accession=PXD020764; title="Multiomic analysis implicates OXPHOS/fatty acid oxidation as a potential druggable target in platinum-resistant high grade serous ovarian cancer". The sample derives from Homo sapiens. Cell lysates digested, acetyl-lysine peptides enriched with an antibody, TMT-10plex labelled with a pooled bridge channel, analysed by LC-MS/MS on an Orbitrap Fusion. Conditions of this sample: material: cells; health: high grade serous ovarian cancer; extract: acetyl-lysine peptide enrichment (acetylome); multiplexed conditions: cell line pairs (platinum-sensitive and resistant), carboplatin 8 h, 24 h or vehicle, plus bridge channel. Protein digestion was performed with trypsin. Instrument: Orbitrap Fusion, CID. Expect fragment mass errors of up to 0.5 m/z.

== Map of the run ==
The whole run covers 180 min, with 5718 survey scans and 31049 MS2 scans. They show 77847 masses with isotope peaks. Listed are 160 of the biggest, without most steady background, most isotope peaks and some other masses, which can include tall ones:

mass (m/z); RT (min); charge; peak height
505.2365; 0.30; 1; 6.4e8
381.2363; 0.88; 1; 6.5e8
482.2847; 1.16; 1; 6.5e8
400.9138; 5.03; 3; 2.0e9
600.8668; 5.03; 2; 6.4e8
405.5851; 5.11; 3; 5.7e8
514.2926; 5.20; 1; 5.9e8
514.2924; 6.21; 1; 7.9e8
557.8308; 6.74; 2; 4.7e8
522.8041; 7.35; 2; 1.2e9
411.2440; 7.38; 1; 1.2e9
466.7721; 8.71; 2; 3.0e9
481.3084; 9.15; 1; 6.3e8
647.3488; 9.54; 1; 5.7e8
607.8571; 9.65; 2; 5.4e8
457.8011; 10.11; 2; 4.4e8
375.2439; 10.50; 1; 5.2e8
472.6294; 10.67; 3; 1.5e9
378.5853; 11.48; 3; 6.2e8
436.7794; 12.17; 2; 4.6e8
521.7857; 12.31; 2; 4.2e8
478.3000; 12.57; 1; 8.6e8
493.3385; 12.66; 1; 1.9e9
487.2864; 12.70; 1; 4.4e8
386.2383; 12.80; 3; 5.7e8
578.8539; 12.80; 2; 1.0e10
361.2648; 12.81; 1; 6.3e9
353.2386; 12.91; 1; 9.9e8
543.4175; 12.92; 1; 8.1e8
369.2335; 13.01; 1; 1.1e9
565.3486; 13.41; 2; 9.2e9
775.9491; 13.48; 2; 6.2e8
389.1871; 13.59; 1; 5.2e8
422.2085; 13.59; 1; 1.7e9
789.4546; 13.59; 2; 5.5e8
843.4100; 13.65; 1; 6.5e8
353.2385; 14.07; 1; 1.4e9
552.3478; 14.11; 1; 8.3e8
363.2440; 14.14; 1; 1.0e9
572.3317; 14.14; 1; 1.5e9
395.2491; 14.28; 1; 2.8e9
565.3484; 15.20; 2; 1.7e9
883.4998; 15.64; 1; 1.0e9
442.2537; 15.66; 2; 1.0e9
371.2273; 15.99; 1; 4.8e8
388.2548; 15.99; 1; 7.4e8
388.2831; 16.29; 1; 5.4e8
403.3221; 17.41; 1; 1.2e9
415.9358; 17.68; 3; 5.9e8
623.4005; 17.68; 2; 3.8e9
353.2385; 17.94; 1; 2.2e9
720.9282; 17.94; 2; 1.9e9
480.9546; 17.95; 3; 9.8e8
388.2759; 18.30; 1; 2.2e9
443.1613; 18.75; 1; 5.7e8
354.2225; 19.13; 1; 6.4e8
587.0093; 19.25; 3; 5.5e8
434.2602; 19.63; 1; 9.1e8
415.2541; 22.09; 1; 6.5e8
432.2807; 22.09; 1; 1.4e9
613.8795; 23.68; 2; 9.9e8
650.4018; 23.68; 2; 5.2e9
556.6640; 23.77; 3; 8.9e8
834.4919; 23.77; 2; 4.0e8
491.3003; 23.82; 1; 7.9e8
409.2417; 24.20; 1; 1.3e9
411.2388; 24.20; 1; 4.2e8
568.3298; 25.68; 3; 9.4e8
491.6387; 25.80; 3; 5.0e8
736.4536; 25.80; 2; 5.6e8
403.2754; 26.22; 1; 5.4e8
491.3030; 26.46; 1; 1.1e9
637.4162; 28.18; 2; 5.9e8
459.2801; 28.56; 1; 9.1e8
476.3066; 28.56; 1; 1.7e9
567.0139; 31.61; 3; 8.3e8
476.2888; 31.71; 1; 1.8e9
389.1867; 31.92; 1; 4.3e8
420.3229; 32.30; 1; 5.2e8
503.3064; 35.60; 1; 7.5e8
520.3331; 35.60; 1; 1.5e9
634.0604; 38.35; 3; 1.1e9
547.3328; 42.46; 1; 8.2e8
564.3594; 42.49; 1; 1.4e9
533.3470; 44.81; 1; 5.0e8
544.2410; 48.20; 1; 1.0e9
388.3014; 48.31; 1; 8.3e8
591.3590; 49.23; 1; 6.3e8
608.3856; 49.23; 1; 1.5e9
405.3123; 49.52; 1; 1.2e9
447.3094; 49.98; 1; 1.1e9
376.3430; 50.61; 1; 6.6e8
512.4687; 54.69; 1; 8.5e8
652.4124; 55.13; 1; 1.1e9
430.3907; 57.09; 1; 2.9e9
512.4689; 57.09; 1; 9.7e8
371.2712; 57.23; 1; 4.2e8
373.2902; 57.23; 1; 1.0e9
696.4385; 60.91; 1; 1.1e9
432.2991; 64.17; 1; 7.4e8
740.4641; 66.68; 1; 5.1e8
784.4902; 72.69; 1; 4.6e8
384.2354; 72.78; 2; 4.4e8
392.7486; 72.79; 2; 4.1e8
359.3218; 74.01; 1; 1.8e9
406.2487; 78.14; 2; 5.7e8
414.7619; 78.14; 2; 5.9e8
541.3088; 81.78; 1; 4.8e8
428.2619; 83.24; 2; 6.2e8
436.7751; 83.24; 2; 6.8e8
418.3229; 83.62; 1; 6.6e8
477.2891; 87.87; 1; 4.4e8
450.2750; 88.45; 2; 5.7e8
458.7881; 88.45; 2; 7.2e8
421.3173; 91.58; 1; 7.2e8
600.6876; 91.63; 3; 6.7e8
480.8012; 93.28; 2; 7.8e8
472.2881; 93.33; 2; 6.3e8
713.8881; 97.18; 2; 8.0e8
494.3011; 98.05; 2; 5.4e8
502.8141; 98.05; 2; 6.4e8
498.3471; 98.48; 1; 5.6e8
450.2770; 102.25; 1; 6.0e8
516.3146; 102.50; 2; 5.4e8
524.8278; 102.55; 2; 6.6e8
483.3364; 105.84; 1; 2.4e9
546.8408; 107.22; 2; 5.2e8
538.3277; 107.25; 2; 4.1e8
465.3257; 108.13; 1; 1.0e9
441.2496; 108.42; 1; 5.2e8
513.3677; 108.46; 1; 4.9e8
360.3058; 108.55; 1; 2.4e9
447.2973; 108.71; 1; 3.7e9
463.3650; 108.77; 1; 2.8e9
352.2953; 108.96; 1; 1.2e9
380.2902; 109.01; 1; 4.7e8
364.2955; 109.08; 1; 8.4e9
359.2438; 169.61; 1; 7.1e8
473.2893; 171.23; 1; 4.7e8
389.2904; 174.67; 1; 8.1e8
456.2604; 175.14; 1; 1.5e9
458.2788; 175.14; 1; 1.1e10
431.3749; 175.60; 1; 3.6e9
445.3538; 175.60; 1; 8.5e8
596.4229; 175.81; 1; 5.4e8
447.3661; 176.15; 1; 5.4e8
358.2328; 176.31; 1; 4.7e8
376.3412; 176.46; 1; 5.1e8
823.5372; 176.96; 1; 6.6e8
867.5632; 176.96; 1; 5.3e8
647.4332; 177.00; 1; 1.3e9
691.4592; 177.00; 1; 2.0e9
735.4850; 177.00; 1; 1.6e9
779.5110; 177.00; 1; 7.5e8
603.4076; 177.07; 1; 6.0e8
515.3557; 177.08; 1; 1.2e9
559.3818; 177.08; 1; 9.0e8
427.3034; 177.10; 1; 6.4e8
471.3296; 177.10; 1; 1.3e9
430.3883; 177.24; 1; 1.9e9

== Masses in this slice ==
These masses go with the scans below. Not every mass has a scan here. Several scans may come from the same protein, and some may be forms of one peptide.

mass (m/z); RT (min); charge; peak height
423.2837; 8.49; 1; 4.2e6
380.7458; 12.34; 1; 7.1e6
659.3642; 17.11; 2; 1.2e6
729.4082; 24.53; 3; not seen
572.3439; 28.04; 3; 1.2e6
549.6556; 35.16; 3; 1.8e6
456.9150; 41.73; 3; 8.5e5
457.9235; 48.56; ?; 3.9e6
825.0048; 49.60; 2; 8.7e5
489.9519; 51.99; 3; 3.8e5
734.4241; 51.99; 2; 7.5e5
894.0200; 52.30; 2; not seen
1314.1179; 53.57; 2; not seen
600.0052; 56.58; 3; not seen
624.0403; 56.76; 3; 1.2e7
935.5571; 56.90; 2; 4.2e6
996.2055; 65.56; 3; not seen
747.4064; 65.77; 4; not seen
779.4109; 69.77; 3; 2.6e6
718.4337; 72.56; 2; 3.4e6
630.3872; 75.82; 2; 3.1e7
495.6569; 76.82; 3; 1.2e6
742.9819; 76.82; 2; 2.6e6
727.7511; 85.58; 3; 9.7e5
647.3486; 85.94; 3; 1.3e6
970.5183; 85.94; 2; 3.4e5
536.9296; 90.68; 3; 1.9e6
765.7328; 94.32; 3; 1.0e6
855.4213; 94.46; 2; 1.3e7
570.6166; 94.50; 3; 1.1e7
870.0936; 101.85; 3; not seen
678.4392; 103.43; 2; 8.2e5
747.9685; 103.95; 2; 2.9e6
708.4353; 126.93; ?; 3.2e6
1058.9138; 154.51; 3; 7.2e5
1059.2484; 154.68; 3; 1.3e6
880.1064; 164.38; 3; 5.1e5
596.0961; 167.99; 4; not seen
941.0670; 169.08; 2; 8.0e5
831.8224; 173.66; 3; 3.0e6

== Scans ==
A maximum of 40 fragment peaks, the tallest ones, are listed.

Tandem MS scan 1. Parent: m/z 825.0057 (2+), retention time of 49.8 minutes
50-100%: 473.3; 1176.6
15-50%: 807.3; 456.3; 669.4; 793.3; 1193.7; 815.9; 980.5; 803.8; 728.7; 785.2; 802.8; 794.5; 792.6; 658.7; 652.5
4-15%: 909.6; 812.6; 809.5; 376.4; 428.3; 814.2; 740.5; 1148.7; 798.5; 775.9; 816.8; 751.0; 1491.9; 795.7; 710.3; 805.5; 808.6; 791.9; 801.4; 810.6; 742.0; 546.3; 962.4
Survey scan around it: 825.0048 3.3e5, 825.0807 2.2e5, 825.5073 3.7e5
Fragment annotation:
- y1, 376.4
- a2, 428.3
- b2, 456.3
- y2, 473.3
- b4 or y4-NH3, 652.5
- y4, 669.4
- y5, 740.5
- b5-NH3, 805.5
- y6-H2O, 809.5
- y6-H2O isotope, 810.6
- prec-H2O^2, 815.9
- b6, 909.6
- b7-H2O, 962.4
- b7, 980.5
- a9, 1148.7
- b9, 1176.6
- y9, 1193.7
Candidate: (tmt)-PEPVK(ac)SAPVPK(tmt)
Est. probability: 99%
Competing matches: none found
From: Histone H2B type 1-M (H2BC14, Q99879)

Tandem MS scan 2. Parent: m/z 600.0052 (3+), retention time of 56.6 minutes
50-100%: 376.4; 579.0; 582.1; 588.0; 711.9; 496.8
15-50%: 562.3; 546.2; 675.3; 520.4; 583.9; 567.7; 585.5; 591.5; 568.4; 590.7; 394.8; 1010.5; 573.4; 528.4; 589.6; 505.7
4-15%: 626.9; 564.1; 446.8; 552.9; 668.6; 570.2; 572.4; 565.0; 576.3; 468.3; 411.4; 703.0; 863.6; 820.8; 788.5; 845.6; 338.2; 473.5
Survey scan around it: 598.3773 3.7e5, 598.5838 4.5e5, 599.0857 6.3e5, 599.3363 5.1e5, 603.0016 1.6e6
Fragment annotation:
- y3^2 or b4^2, 338.2
- y1, 376.4
- y4^2, 394.8
- y5^2, 468.3
- b7-H2O^2, 496.8
- b7^2, 505.7
- y2, 546.2
- y7^2 or b8^2, 562.3
- b3-H2O, 570.2
- b3, 588.0
- b9^2, 626.9
- y3 or b4, 675.3
- b10^2, 711.9
- y4, 788.5
- b7, 1010.5
Candidate: (tmt)-QTESTSFLEK(ac)K(tmt)
Est. probability: 99%
Competing matches: none found
From: Proteasome subunit alpha type-6 (PSMA6, P60900)

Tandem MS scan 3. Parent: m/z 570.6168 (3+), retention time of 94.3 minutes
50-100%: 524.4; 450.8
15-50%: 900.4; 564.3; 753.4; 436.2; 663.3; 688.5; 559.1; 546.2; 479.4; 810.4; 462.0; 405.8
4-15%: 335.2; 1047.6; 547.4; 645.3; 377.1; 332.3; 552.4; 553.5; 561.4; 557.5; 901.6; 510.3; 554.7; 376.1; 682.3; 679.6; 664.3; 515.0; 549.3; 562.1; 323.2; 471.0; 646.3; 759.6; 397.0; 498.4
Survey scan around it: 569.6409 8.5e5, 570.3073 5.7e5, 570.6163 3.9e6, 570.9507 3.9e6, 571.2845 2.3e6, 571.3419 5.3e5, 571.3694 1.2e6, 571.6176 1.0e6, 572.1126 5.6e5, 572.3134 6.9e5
Fragment annotation:
- y5^2, 332.3
- y2, 335.2
- y6^2, 405.8
- y3, 436.2
- b6^2, 450.8
- y7^2, 479.4
- b7^2, 524.4
- y4-H2O, 546.2
- y4, 564.3
- y5-H2O, 645.3
- y5, 663.3
- b10-H2O^2, 679.6
- b4, 682.3
- b10^2, 688.5
- b5, 753.4
- b11-H2O^2, 759.6
- y6, 810.4
- b6, 900.4
- b7, 1047.6
Candidate: (tmt)-MSAYAFFVQTC(cam)R
Est. probability: 99%
Competing matches: none found
From: High mobility group protein B3 (HMGB3, O15347)

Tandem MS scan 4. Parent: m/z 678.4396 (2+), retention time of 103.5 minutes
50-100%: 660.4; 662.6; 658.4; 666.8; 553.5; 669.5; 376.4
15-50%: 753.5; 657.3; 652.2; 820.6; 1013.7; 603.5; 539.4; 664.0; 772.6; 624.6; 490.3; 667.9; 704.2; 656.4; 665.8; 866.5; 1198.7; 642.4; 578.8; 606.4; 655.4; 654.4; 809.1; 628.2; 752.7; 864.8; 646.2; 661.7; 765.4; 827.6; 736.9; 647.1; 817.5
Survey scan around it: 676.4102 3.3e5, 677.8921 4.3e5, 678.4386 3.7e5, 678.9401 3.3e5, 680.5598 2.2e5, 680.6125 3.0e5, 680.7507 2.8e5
Fragment annotation:
- y1, 376.4
- b2, 490.3
- y2, 539.4
- b3, 603.5
- prec-H2O^2, 669.5
- y4, 753.5
- b5, 817.5
- y5, 866.5
- y6, 1013.7
Candidate: (tmt)-LFITIYK(tmt)
Est. probability: 99%
Competing matches: none found
From: Zinc finger FYVE domain-containing protein 16 (ZFYVE16, Q7Z3T8)

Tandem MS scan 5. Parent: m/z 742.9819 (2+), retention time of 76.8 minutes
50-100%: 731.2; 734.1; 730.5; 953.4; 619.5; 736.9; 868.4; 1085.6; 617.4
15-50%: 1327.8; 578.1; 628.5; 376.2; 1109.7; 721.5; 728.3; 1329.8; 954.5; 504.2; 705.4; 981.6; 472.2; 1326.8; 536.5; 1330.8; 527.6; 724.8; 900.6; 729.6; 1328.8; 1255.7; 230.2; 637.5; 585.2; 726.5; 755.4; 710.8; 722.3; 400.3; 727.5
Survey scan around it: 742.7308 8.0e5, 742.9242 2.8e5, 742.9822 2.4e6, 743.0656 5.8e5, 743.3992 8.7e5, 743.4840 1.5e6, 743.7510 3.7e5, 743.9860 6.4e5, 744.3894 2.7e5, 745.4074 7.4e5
Fragment annotation:
- y1, 376.2
- b2, 400.3
- y2, 504.2
- b4, 585.2
- y3, 617.4
- y4, 730.5
- prec-H2O^2, 734.1
- b5, 755.4
- b6, 868.4
- y5, 900.6
- b7, 981.6
- y7, 1085.6
- b8, 1109.7
Candidate: (tmt)-GIGQK(ac)LLQK(tmt)
Est. probability: 99%
Competing matches: none found
From: Tuftelin-interacting protein 11 (TFIP11, Q9UBB9)

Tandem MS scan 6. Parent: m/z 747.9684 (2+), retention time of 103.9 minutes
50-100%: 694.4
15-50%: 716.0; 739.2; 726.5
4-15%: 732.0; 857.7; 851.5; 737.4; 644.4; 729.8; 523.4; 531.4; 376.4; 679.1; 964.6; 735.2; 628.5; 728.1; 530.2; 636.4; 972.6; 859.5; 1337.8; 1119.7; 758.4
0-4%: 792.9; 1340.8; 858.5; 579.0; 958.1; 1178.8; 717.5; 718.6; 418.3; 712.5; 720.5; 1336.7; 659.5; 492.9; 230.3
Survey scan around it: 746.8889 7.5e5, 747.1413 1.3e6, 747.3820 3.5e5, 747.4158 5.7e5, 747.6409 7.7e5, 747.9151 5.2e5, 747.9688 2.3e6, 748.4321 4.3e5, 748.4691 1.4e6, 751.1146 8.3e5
Fragment annotation:
- y1, 376.4
- b2, 418.3
- y2, 523.4
- b3, 531.4
- y3, 636.4
- b4, 644.4
- y4-NH3, 720.5
- y4, 737.4
- prec-H2O^2, 739.2
- b5, 758.4
- y5, 851.5
- b6, 859.5
- y6, 964.6
- b7, 972.6
- b8, 1119.7
- y8, 1178.8
Candidate: (tmt)-STLINTLFK(tmt)
Est. probability: 99%
Competing matches: none found
From: Septin-9 (SEPTIN9, Q9UHD8)

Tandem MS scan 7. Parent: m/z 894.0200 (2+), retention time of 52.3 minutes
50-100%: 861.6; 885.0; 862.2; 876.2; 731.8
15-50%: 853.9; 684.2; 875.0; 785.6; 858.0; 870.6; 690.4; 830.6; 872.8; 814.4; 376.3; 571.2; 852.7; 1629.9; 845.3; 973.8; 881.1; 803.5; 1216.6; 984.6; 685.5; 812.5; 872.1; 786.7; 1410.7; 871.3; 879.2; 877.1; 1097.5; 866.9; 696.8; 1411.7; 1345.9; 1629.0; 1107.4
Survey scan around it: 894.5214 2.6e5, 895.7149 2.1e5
Fragment annotation:
- y1, 376.3
- b3, 571.2
- b4, 685.5
- y4, 690.4
- y5, 803.5
- b5, 814.4
- prec-H2O^2, 885.0
- b6, 984.6
- b7, 1097.5
- y8, 1216.6
- y9, 1345.9
Candidate: (tmt)-IVENEK(ac)INAEK(tmt)
Est. probability: 99%
Competing matches: none found
From: Protein dpy-30 homolog (DPY30, Q9C005)

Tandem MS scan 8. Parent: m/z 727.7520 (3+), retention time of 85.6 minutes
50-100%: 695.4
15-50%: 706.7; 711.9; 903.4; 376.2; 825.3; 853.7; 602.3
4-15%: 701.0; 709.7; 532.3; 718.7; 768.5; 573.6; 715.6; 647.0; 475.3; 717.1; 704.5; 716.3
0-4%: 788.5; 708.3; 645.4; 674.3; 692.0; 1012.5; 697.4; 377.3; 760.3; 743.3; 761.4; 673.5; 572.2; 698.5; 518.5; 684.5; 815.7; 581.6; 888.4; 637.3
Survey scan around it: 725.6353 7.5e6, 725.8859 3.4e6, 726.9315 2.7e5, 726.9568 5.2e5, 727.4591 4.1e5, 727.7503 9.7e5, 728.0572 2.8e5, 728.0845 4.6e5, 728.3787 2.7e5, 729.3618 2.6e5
Fragment annotation:
- y1, 376.2
- y1 isotope, 377.3
- y2, 475.3
- y7^2, 518.5
- y3, 532.3
- b4, 572.2
- b9^2, 573.6
- y4, 645.4
- b10^2, 647.0
- b12^2, 768.5
- b13^2, 825.3
- b14^2, 853.7
- y6, 888.4
- b15^2, 903.4
Candidate: (tmt)-ATVASSTQK(ac)FQDLGVK(tmt) selected as M+1
Est. probability: 99%
Competing matches: none found
From: Septin-9 (SEPTIN9, Q9UHD8)

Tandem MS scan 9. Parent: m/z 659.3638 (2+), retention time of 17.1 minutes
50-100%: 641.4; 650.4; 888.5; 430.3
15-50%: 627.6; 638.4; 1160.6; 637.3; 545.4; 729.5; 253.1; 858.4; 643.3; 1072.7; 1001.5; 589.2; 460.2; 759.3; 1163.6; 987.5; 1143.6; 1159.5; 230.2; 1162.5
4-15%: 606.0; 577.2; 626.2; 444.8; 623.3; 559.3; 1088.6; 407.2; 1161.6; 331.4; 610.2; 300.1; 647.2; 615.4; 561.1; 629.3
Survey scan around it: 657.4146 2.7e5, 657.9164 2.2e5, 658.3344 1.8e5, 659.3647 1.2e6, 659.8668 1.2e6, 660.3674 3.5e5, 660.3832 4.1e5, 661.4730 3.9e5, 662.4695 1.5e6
Fragment annotation:
- y3-NH3, 300.1
- b1, 331.4
- y4, 430.3
- b5^2, 444.8
- b2, 460.2
- y5, 559.3
- a3, 561.1
- b3, 589.2
- prec-H2O^2, 650.4
- y6, 729.5
- b4, 759.3
- y7, 858.4
- b5, 888.5
- y8, 987.5
- b6, 1001.5
- b7, 1072.7
- b8, 1143.6
Candidate: (tmt)-TEEK(ac)EIAAR
Est. probability: 99%
Competing matches: none found
From: Transducin-like enhancer protein 4 (TLE4, Q04727)

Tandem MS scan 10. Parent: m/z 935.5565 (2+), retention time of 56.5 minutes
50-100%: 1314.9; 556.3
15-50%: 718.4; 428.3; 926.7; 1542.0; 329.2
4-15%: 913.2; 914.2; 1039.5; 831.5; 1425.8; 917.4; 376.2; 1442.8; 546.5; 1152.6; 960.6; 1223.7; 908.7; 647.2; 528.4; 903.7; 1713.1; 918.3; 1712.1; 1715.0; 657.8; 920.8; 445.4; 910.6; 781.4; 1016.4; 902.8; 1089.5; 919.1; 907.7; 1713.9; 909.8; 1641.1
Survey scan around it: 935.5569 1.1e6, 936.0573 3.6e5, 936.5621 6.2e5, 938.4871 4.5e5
Fragment annotation:
- b1, 329.2
- y1, 376.2
- b2, 428.3
- a3 or y2-H2O, 528.4
- y2, 546.5
- b3, 556.3
- y3, 647.2
- y9^2, 657.8
- y4, 718.4
- b5, 781.4
- y5, 831.5
- b6, 910.6
- prec-H2O^2, 926.7
- y6, 960.6
- b7, 1039.5
- y7, 1089.5
- b8, 1152.6
- b9, 1223.7
- y9, 1314.9
- y10-NH3, 1425.8
- y10, 1442.8
- y11, 1542.0
Candidate: (tmt)-VVQPQEEIATK(ac)K(tmt)
Est. probability: 99%
Competing matches: none found
From: Integrator complex subunit 4 (INTS4, Q96HW7)

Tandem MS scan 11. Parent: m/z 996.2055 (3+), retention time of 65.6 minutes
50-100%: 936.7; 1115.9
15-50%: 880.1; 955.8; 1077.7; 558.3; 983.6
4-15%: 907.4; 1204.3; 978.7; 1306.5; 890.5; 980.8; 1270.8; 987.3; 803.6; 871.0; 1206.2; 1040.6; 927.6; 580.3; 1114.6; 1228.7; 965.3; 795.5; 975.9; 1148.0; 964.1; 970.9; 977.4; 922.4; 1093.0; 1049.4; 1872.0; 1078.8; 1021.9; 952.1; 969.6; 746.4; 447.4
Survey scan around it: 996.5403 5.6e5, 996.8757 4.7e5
Fragment annotation:
- y2, 447.4
- y3-H2O or y8^2, 558.3
- b3, 580.3
- y4, 746.4
- y5, 803.6
- b14^2, 880.1
- y6, 890.5
- b6, 907.4
- b15-H2O^2, 927.6
- b15^2, 936.7
- y15^2, 955.8
- b8, 1077.7
- b8 isotope, 1078.8
- b18^2, 1093.0
- y8, 1115.9
- y20^2, 1204.3
- b20^2, 1206.2
- y9, 1228.7
- b21^2, 1270.8
- b22^2, 1306.5
- b15, 1872.0
Candidate: (tmt)-HNVPDDGLPLQSQQLPQSGK(ac)EAK(tmt)
Est. probability: 99%
Competing matches: none found
From: Tuftelin-interacting protein 11 (TFIP11, Q9UBB9)

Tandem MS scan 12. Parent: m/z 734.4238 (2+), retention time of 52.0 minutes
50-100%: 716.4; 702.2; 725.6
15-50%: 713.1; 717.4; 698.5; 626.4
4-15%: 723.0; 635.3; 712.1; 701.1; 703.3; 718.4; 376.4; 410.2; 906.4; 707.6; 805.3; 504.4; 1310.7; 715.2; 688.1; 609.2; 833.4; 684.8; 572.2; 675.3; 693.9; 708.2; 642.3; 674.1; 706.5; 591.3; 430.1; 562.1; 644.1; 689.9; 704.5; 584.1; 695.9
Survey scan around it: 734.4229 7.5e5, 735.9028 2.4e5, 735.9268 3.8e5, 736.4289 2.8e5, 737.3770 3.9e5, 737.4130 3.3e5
Fragment annotation:
- y1, 376.4
- y2-NH3, 430.1
- y3, 504.4
- b3, 562.1
- y4, 635.3
- prec-H2O^2, 725.6
- y5, 805.3
- b5, 833.4
- y6, 906.4
Candidate: (tmt)-NFATK(ac)MGAK(tmt)
Est. probability: 99%
Competing matches: none found
From: ATP-dependent 6-phosphofructokinase, muscle type (PFKM, P08237)

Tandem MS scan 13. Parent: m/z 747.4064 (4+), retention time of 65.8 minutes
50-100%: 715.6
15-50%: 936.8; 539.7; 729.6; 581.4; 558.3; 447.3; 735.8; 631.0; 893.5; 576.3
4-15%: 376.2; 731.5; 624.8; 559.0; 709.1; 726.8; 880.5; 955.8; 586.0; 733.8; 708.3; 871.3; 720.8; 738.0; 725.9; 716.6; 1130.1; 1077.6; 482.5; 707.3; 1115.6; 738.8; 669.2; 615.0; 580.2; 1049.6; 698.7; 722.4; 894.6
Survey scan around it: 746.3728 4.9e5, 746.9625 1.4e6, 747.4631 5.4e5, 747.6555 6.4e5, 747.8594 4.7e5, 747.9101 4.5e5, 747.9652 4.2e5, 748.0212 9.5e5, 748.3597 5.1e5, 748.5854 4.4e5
The same neutral mass as scan 11, in a different charge state and at about the same time. Recurring here: that scan's b3, b8, b15^2, y2, y8 and y15^2.
Fragment annotation:
- y1, 376.2
- y2, 447.3
- b8^2, 539.7
- y3-H2O or y8^2, 558.3
- y3, 576.3
- b3, 580.2
- y9^2, 615.0
- b11^2, 708.3
- b15^2, 936.8
- y15^2, 955.8
- b8, 1077.6
- y8, 1115.6
Candidate: (tmt)-HNVPDDGLPLQSQQLPQSGK(ac)EAK(tmt)
Est. probability: 90%
Competing matches: none found
From: Tuftelin-interacting protein 11 (TFIP11, Q9UBB9)

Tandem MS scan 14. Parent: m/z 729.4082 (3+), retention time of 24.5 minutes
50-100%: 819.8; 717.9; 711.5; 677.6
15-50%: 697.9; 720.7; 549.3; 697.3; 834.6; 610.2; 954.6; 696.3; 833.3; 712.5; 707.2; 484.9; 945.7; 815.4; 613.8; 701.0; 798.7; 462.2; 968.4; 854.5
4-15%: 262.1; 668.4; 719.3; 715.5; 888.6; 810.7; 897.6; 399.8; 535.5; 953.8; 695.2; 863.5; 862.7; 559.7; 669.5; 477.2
Fragment annotation: -
Candidate: no reliable match

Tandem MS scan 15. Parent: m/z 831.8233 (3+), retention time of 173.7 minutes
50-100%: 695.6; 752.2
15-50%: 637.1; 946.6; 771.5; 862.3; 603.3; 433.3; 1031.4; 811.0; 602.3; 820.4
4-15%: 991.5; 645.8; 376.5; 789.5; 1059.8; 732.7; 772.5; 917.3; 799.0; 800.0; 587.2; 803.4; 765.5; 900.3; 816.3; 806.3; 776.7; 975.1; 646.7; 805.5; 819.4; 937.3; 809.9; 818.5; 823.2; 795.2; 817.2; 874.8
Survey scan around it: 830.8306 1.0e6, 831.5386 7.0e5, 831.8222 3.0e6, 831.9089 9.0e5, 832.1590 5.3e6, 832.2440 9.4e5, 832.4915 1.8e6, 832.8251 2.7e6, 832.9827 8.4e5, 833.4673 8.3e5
Fragment annotation:
- y1, 376.5
- y2, 433.3
- y10^2, 602.3
- y4, 603.3
- b10-H2O^2, 637.1
- b10^2, 645.8
- b11^2, 695.6
- b12^2, 752.2
- y6, 771.5
- y6 isotope, 772.5
- y14-H2O^2, 818.5
- b14^2, 862.3
- b16-H2O^2, 937.3
- y8, 991.5
- b18^2, 1031.4
- b19^2, 1059.8
Candidate: (tmt)-VLPGPFSYTVVLYGPAGLGK(tmt)
Est. probability: 90%
Competing matches: none found
From: NACHT, LRR and PYD domains-containing protein 2 (NLRP2, Q9NX02)

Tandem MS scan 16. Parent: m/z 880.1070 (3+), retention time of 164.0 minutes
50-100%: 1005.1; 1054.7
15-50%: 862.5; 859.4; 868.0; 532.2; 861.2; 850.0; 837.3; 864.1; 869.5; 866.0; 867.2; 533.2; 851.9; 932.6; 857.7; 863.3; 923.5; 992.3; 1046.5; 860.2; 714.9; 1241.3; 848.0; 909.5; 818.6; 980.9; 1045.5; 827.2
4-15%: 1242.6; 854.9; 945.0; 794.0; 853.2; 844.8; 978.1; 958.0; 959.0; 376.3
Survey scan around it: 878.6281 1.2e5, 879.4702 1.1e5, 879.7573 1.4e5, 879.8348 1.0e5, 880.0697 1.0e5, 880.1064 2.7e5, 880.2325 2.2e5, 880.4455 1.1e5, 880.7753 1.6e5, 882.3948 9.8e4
Fragment annotation:
- y16^2, 866.0
- y18^2, 958.0
Candidate: (tmt)-C(cam)WFLAWNPAGTLLASC(cam)GGDRR selected as M+1
Est. probability: 60%
Competing matches: none of these (40%)
From: Probable cytosolic iron-sulfur protein assembly protein CIAO1 (CIAO1, O76071), if the peptide is right

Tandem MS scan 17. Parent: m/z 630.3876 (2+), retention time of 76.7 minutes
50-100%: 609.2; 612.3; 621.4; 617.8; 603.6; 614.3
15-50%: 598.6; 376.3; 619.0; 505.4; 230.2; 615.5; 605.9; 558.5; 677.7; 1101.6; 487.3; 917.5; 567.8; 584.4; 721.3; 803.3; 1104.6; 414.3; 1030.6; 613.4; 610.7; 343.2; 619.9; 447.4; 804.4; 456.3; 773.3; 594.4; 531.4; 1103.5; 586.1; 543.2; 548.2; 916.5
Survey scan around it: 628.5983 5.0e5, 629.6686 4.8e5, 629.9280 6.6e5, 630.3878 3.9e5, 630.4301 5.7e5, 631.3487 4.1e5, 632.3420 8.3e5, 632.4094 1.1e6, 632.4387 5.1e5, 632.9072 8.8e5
Fragment annotation: -
Candidate: no peptide assigned

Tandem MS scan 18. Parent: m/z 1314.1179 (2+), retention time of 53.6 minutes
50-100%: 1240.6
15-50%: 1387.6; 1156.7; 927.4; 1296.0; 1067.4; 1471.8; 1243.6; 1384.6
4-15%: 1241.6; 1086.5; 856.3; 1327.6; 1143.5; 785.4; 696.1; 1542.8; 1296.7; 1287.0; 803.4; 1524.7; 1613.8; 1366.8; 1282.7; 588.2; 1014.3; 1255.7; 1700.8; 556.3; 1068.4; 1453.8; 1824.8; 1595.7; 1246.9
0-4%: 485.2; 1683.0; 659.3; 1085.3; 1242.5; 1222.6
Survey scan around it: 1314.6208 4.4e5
Fragment annotation:
- b6, 485.2
- b7, 556.3
- y5, 588.2
- y6, 659.3
- b9-H2O, 696.1
- b10, 785.4
- y8, 803.4
- b11, 856.3
- b12, 927.4
- b13, 1014.3
- b14-H2O, 1067.4
- b14, 1085.3
- y11, 1086.5
- y12, 1143.5
- b15, 1156.7
- y13-H2O, 1222.6
- y13, 1240.6
- y13 isotope, 1241.6
- b16, 1243.6
- b17-H2O, 1282.7
- y14, 1327.6
- y15-H2O, 1366.8
- y15, 1384.6
- b18, 1387.6
- y16-H2O, 1453.8
- y16, 1471.8
- y17-H2O, 1524.7
- y17, 1542.8
- y18-H2O, 1595.7
- y18, 1613.8
- y19, 1700.8
Candidate: (ac)-AASAAAASAAAASAASGSPGPGEGSAGGEK(ac)R
Est. probability: 99%
Competing matches: none found
From: Transcription intermediary factor 1-beta (TRIM28, Q13263)

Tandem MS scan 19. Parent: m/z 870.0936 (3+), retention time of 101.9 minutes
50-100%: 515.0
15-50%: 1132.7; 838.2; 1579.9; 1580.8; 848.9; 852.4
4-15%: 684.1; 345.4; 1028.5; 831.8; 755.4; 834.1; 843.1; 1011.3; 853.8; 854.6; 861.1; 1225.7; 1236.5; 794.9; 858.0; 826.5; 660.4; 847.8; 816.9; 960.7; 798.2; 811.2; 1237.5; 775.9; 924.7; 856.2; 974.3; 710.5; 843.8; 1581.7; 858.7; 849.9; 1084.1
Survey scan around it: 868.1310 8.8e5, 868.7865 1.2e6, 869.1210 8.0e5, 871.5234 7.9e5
Fragment annotation:
- y3, 345.4
- y9^2, 515.0
- y6, 660.4
- y12^2, 710.5
- y20^3, 755.4
- y16-H2O^2, 924.7
- b7, 960.7
- y9, 1028.5
- y19^2, 1084.1
- y20^2, 1132.7
- b12, 1579.9
- b12 isotope, 1580.8
Candidate: (tmt)-NPPGFAFVEFEDPRDAEDAVR selected as M+1
Est. probability: 50%
Competing matches: none of these (50%)
From: Serine/arginine-rich splicing factor 7 (SRSF7, Q16629), if the peptide is right

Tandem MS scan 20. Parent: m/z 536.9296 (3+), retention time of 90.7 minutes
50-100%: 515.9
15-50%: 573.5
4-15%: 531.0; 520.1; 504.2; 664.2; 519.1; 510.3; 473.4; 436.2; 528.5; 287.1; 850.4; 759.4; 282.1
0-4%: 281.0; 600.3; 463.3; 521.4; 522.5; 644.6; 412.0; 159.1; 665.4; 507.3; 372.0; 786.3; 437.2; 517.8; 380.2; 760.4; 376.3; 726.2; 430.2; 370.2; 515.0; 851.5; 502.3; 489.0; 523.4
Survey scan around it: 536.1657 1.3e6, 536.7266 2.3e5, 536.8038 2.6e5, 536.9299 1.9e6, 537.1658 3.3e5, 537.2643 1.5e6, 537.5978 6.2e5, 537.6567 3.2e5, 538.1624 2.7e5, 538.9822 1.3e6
Fragment annotation:
- imm W, 159.1
- y4^2, 287.1
- y5^2, 380.2
- y3, 436.2
- y3 isotope, 437.2
- y6^2, 473.4
- prec-H2O^3, 531.0
- y4, 573.5
- y5, 759.4
- y5 isotope, 760.4
- b4, 850.4
- b4 isotope, 851.5
Candidate: (tmt)-TWM(ox)WWHNFR
Est. probability: 99%
Competing matches: none found
From: Protein arginine N-methyltransferase 5 (PRMT5, O14744)

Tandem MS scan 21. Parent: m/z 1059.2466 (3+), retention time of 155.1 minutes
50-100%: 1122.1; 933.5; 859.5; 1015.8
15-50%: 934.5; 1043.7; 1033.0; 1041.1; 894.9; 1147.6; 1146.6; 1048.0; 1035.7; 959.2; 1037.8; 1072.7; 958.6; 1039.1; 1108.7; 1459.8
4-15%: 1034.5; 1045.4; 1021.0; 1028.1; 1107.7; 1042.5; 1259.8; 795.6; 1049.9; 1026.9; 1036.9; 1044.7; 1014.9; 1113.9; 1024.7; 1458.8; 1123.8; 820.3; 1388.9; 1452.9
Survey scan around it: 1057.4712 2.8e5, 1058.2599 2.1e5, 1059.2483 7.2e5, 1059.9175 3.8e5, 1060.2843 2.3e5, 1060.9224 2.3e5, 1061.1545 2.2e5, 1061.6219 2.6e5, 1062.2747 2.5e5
Fragment annotation:
- b12^2, 795.6
- b13^2, 859.5
- y8, 933.5
- y8 isotope, 934.5
- b15^2, 959.2
- b16^2, 1015.8
- y9, 1033.0
- b18^2 or y10-NH3, 1072.7
- b19^2, 1122.1
- y12, 1259.8
- b11, 1452.9
- y14, 1458.8
Candidate: (tmt)-NYTLVTVFGN(deam)LHQAQLGGVPGTYQLVR
Est. probability: 65%
Competing matches: (tmt)-N(deam)YTLVTVFGNLHQAQLGGVPGTYQLVR (5%); (tmt)-NYTLVTVFGNLHQ(deam)AQLGGVPGTYQLVR (5%); none of these (25%)
The fragments leave the site open.
From: Nuclear pore complex protein Nup93 (NUP93, Q8N1F7), if the peptide is right

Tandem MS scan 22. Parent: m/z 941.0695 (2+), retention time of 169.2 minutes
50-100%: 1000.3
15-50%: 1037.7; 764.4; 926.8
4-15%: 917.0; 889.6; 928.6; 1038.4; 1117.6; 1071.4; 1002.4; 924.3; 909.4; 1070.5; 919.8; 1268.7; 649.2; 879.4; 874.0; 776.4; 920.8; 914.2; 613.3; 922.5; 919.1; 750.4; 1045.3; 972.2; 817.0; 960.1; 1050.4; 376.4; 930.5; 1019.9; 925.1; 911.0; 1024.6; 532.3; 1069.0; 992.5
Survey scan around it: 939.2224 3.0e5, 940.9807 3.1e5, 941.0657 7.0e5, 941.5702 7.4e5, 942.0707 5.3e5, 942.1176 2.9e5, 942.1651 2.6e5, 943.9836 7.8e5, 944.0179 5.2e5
Fragment annotation:
- b4, 613.3
- y5, 764.4
- b5, 776.4
- y6, 879.4
- b6, 889.6
- y7, 992.5
- b7, 1002.4
- b8, 1117.6
- y9, 1268.7
Candidate: (tmt)-GNLVYIIDFGLAK(tmt)
Est. probability: 99%
Competing matches: none found
From: Casein kinase I isoform delta (CSNK1D, P48730) (or a close relative)

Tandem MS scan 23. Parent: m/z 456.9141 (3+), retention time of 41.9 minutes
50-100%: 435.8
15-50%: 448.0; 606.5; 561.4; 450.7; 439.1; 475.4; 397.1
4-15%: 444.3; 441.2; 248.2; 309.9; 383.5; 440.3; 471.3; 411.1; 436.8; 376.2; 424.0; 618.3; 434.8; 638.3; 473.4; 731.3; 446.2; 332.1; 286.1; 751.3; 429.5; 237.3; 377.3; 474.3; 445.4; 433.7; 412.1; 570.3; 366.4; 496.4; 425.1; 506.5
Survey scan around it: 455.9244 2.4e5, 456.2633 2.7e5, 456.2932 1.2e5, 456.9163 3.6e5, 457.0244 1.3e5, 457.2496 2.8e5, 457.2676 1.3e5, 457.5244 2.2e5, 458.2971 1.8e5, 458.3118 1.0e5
Fragment annotation:
- b4^2, 366.4
- y5^2, 376.2
- b5^2, 448.0
- b2, 471.3
- y3, 475.4
- b3, 618.3
- y4, 638.3
- b4, 731.3
- y5, 751.3
Candidate: (tmt)-QLM(ox)LYYHR
Est. probability: 99%
Competing matches: none found
From: Cilia- and flagella-associated protein 298 (CFAP298, P57076)

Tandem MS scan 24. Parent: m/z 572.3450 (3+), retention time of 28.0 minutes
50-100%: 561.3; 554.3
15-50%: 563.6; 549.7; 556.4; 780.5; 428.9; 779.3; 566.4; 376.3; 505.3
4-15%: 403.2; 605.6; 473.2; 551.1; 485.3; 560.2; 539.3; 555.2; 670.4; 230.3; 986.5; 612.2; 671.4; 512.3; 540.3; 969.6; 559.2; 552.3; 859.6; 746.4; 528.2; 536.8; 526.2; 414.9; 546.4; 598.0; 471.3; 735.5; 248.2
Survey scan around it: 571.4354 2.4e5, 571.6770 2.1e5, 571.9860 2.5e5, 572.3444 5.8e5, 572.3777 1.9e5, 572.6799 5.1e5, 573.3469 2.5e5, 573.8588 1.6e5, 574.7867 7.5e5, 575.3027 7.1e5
Fragment annotation:
- y1, 376.3
- b5^2, 428.9
- b6^2, 485.3
- y2, 505.3
- y3-NH3, 559.2
- b7-H2O^2, 561.3
- prec-H2O^3, 566.4
- b8^2, 605.6
- b9^2, 670.4
- y4, 746.4
- y5, 859.6
- b6, 969.6
Candidate: (tmt)-RQNVELK(ac)AEK(tmt)
Est. probability: 90%
Competing matches: none found
From: Asparaginyl-tRNA synthetase (NARS2, Q96I59)

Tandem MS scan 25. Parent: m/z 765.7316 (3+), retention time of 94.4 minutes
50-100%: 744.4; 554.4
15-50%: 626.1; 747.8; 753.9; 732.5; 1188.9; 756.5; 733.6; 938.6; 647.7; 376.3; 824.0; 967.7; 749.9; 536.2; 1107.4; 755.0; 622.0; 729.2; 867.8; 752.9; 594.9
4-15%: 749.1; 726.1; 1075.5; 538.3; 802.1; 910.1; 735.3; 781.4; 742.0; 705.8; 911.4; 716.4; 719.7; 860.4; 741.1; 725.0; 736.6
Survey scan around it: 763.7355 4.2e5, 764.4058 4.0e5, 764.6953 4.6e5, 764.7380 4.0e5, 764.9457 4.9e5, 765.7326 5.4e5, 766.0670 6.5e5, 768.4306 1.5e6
Fragment annotation:
- y1, 376.3
- y2, 536.2
- b6^2, 538.3
- y7^2, 554.4
- b7^2, 594.9
- y10^2, 756.5
- b11^2, 824.0
- y5, 911.4
- b6, 1075.5
- y7, 1107.4
Candidate: (tmt)-YK(ac)YGYEIPVDM(ox)LC(cam)K(tmt)
Est. probability: 98%
Competing matches: none found
From: Proteasome subunit alpha type-6 (PSMA6, P60900)

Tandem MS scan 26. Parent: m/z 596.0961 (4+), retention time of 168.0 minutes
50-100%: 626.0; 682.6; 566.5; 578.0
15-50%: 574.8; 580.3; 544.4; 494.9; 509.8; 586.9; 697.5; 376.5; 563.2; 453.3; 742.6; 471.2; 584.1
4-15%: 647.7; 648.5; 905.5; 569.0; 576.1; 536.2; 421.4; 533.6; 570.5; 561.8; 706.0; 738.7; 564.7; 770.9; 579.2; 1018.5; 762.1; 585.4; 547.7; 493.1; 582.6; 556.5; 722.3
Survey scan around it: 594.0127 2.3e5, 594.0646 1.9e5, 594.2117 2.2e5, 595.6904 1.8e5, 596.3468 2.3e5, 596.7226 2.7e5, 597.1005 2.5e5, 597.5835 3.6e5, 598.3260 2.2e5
Fragment annotation:
- y1, 376.5
- y5^2, 421.4
- y6^2, 494.9
- y7^2, 544.4
- y11^3, 547.7
- b8^2, 566.5
- y8^2, 626.0
- y9^2, 682.6
- b10^2, 697.5
- b5, 742.6
- b11-H2O^2, 762.1
- b11^2, 770.9
- b6, 905.5
- b7, 1018.5
Candidate: (tmt)-LGDLNYLIYVFPDRPK(tmt)
Est. probability: 99%
Competing matches: none found
From: Signal transducer and activator of transcription 5B (STAT5B, P51692)

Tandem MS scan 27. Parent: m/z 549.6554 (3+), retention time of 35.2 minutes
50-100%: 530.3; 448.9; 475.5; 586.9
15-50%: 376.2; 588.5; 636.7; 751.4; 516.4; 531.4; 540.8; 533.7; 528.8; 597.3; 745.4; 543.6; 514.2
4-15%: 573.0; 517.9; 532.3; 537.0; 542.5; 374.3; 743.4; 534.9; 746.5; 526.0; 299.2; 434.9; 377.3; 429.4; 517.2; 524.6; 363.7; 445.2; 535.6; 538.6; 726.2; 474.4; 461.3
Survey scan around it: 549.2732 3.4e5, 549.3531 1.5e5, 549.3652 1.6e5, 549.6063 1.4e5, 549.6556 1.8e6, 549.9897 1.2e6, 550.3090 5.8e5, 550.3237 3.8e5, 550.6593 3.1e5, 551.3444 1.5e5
Fragment annotation:
- b3^2, 299.2
- b4^2, 363.7
- y1 or y4^2, 376.2
- b5^2, 448.9
- y5^2, 461.3
- y2, 475.5
- y6^2, 526.0
- b6^2, 530.3
- prec-H2O^3, 543.6
- b7^2, 586.9
- y3, 588.5
- b3, 597.3
- b8^2, 636.7
- y4, 751.4
Candidate: (tmt)-TEHEK(ac)YLVK(tmt)
Est. probability: 99%
Competing matches: none found
From: Asparaginyl-tRNA synthetase (NARS2, Q96I59)

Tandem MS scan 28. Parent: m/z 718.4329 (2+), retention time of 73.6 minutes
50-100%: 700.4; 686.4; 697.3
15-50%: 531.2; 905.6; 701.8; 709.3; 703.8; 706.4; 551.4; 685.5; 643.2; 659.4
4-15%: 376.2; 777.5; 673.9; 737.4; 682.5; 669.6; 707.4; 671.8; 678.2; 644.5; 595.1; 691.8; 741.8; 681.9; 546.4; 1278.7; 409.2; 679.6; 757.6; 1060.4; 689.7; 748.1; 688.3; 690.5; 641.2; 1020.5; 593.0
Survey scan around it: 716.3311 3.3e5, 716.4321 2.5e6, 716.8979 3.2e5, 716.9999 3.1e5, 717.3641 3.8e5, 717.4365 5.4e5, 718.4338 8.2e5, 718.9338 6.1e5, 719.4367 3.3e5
Fragment annotation:
- y1, 376.2
- b3, 531.2
- y2, 546.4
- y3, 659.4
- b4, 678.2
- prec-H2O^2, 709.3
- b5, 777.5
- y5, 905.6
- y6, 1020.5
- b7, 1060.4
Candidate: (tmt)-ADDFVLK(ac)K(tmt)
Est. probability: 99%
Competing matches: none found
From: Lysine-specific demethylase 9 (RSBN1, Q5VWQ0)

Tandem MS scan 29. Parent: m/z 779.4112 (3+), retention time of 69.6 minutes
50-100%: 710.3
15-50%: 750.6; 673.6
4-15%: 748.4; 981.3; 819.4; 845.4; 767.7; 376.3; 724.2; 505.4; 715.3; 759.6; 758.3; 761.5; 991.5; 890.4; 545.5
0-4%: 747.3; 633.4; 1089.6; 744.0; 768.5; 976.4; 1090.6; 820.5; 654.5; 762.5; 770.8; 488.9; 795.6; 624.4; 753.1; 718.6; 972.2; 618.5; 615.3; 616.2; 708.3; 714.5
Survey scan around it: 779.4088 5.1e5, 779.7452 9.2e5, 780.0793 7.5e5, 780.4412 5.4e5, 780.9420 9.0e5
Fragment annotation:
- y1, 376.3
- b7^2, 488.9
- y2, 505.4
- y10^2, 624.4
- y3, 633.4
- b11^2, 673.6
- y4, 748.4
- b13-H2O^2, 750.6
- b13^2, 759.6
- y5, 819.4
- y5 isotope, 820.5
- b6, 845.4
- y6, 890.4
- b7, 976.4
- b17^2, 981.3
- y7, 991.5
- b8, 1089.6
- b8 isotope, 1090.6
Candidate: (tmt)-DSSVGK(ac)MIGQATAADQEK(tmt)
Est. probability: 99%
Competing matches: none found
From: Protein AF1q (MLLT11, Q13015)

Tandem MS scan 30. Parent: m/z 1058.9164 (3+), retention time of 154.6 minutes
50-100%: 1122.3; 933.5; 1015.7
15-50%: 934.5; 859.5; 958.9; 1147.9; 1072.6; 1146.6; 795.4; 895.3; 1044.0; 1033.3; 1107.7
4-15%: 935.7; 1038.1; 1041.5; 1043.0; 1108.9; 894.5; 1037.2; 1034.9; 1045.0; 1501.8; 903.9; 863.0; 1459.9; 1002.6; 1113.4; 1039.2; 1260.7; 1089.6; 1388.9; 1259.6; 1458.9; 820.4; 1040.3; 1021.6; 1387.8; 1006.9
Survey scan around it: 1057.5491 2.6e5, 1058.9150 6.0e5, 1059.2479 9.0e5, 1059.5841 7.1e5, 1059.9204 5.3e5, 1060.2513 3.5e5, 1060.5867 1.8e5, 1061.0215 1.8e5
Fragment annotation:
- b5, 820.4
- b14^2, 894.5
- y8, 933.5
- y8 isotope, 934.5
- b15^2, 958.9
- b7-H2O, 1002.6
- b17^2, 1044.0
- y10, 1089.6
- y11, 1146.6
- y12, 1259.6
- y13, 1387.8
- y13 isotope, 1388.9
- y14, 1458.9
Candidate: (tmt)-NYTLVTVFGNLHQAQLGGVPGTYQLVR
Est. probability: 90%
Competing matches: none found
From: Nuclear pore complex protein Nup93 (NUP93, Q8N1F7)

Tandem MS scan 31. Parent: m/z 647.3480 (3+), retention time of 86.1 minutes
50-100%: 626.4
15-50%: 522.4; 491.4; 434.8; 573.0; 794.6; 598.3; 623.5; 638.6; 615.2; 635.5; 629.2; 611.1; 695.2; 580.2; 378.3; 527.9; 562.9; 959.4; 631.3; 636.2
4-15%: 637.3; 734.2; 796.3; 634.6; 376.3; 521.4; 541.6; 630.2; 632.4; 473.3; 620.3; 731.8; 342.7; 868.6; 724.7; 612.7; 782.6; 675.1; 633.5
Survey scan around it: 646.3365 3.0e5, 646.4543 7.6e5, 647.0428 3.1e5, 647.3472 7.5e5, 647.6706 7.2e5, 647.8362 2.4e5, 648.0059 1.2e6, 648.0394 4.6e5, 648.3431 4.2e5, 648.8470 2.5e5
Fragment annotation:
- b5^2, 342.7
- b6^2, 378.3
- b7^2, 434.8
- b8^2, 491.4
- b9^2, 573.0
- b10^2, 623.5
- y10^2, 629.2
- y5, 695.2
- b13-H2O^2, 794.6
- y6, 796.3
- b7, 868.6
- y7, 959.4
Candidate: (tmt)-AAAK(ac)AALIYTC(cam)TVC(cam)R
Est. probability: 90%
Competing matches: none found
From: Zinc finger protein 706 (ZNF706, Q9Y5V0)

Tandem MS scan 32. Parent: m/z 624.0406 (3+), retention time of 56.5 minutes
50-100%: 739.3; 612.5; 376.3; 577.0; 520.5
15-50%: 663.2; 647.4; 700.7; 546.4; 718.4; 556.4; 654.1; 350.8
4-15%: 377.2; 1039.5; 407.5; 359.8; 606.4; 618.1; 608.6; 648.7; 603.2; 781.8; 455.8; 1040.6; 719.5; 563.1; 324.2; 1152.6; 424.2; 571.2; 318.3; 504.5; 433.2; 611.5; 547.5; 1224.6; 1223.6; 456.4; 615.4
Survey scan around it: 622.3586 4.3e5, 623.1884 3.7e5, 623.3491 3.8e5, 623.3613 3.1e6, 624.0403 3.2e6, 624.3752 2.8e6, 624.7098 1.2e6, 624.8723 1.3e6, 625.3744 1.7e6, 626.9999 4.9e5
The same neutral mass as scan 10, in a different charge state and at about the same time. The peaks in common include scan 10's b3, b7, b8, b9, y1, y2, y3 and y4.
Fragment annotation:
- y3^2, 324.2
- y4^2, 359.8
- y1, 376.3
- y1 isotope, 377.2
- b6^2, 455.8
- b7^2, 520.5
- y2, 546.4
- y2 isotope, 547.5
- b3, 556.4
- b8^2, 577.0
- b9-H2O^2, 603.2
- b9^2, 612.5
- prec-H2O^3, 618.1
- y3, 647.4
- b10-H2O^2, 654.1
- b10^2, 663.2
- y4, 718.4
- y4 isotope, 719.5
- b7, 1039.5
- b7 isotope, 1040.6
- b8, 1152.6
- b9, 1223.6
Candidate: (tmt)-VVQPQEEIATK(ac)K(tmt)
Est. probability: 99%
Competing matches: none found
From: Integrator complex subunit 4 (INTS4, Q96HW7)

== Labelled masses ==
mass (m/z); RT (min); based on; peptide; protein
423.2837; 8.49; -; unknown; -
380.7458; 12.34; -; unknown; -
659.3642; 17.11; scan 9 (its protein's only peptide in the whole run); (tmt)-TEEK(ac)EIAAR; TLE4 (rests on one peptide)
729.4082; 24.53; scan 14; unknown; -
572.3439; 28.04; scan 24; (tmt)-RQNVELK(ac)AEK(tmt); NARS2
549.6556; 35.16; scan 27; (tmt)-TEHEK(ac)YLVK(tmt); NARS2
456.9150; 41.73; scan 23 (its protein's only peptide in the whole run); (tmt)-QLM(ox)LYYHR; CFAP298 (rests on one peptide)
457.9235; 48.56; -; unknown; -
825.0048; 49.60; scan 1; (tmt)-PEPVK(ac)SAPVPK(tmt); H2BC14
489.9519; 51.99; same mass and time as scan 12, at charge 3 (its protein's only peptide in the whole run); (tmt)-NFATK(ac)MGAK(tmt); PFKM (rests on one peptide)
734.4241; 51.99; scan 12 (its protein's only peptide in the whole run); (tmt)-NFATK(ac)MGAK(tmt); PFKM (rests on one peptide)
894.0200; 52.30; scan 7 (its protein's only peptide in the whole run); (tmt)-IVENEK(ac)INAEK(tmt); DPY30 (rests on one peptide)
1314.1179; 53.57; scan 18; (ac)-AASAAAASAAAASAASGSPGPGEGSAGGEK(ac)R; TRIM28
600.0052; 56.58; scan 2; (tmt)-QTESTSFLEK(ac)K(tmt); PSMA6
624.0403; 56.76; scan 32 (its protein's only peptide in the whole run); (tmt)-VVQPQEEIATK(ac)K(tmt); INTS4 (rests on one peptide)
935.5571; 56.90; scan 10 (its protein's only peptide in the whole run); (tmt)-VVQPQEEIATK(ac)K(tmt); INTS4 (rests on one peptide)
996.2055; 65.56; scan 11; (tmt)-HNVPDDGLPLQSQQLPQSGK(ac)EAK(tmt); TFIP11
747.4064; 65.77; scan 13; (tmt)-HNVPDDGLPLQSQQLPQSGK(ac)EAK(tmt); TFIP11
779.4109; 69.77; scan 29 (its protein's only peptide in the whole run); (tmt)-DSSVGK(ac)MIGQATAADQEK(tmt); MLLT11 (rests on one peptide)
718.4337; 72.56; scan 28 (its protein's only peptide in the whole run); (tmt)-ADDFVLK(ac)K(tmt); RSBN1 (rests on one peptide)
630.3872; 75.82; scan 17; unknown; -
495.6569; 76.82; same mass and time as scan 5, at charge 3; (tmt)-GIGQK(ac)LLQK(tmt); TFIP11
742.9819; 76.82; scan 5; (tmt)-GIGQK(ac)LLQK(tmt); TFIP11
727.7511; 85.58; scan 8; (tmt)-ATVASSTQK(ac)FQDLGVK(tmt) selected as M+1; SEPTIN9
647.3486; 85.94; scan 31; (tmt)-AAAK(ac)AALIYTC(cam)TVC(cam)R; ZNF706
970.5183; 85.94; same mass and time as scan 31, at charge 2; (tmt)-AAAK(ac)AALIYTC(cam)TVC(cam)R; ZNF706
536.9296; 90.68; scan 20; (tmt)-TWM(ox)WWHNFR; PRMT5
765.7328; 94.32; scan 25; (tmt)-YK(ac)YGYEIPVDM(ox)LC(cam)K(tmt); PSMA6
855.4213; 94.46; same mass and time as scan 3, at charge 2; (tmt)-MSAYAFFVQTC(cam)R; HMGB3
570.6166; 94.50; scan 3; (tmt)-MSAYAFFVQTC(cam)R; HMGB3
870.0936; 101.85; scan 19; (tmt)-NPPGFAFVEFEDPRDAEDAVR selected as M+1 (uncertain); SRSF7, if the peptide is right
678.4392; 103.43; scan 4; (tmt)-LFITIYK(tmt); ZFYVE16
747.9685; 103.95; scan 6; (tmt)-STLINTLFK(tmt); SEPTIN9
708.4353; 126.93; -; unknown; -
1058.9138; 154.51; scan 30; (tmt)-NYTLVTVFGNLHQAQLGGVPGTYQLVR; NUP93
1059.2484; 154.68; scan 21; (tmt)-NYTLVTVFGN(deam)LHQAQLGGVPGTYQLVR (uncertain); NUP93, if the peptide is right
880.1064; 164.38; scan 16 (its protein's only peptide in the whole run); (tmt)-C(cam)WFLAWNPAGTLLASC(cam)GGDRR selected as M+1 (uncertain); CIAO1, if the peptide is right (rests on one peptide)
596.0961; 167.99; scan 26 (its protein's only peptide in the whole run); (tmt)-LGDLNYLIYVFPDRPK(tmt); STAT5B (rests on one peptide)
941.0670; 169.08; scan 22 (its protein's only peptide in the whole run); (tmt)-GNLVYIIDFGLAK(tmt); CSNK1D (or a close relative) (rests on one peptide)
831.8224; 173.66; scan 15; (tmt)-VLPGPFSYTVVLYGPAGLGK(tmt); NLRP2

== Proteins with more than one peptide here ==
- Scans 2 and 25: 2 peptides of Proteasome subunit alpha type-6 (PSMA6, P60900). These scans cover residues 103-116 and 172-182 of its 246 residues.
- Scans 5, 11 and 13: 2 peptides of Tuftelin-interacting protein 11 (TFIP11, Q9UBB9). These scans cover residues 151-159 and 289-311 of its 837 residues.
- Scans 6 and 8: 2 peptides of Septin-9 (SEPTIN9, Q9UHD8). These scans cover residues 54-69 and 312-320 of its 586 residues.
- Scans 24 and 27: 2 peptides of Asparaginyl-tRNA synthetase (NARS2, Q96I59). These scans cover residues 105-114 and 349-357 of its 477 residues.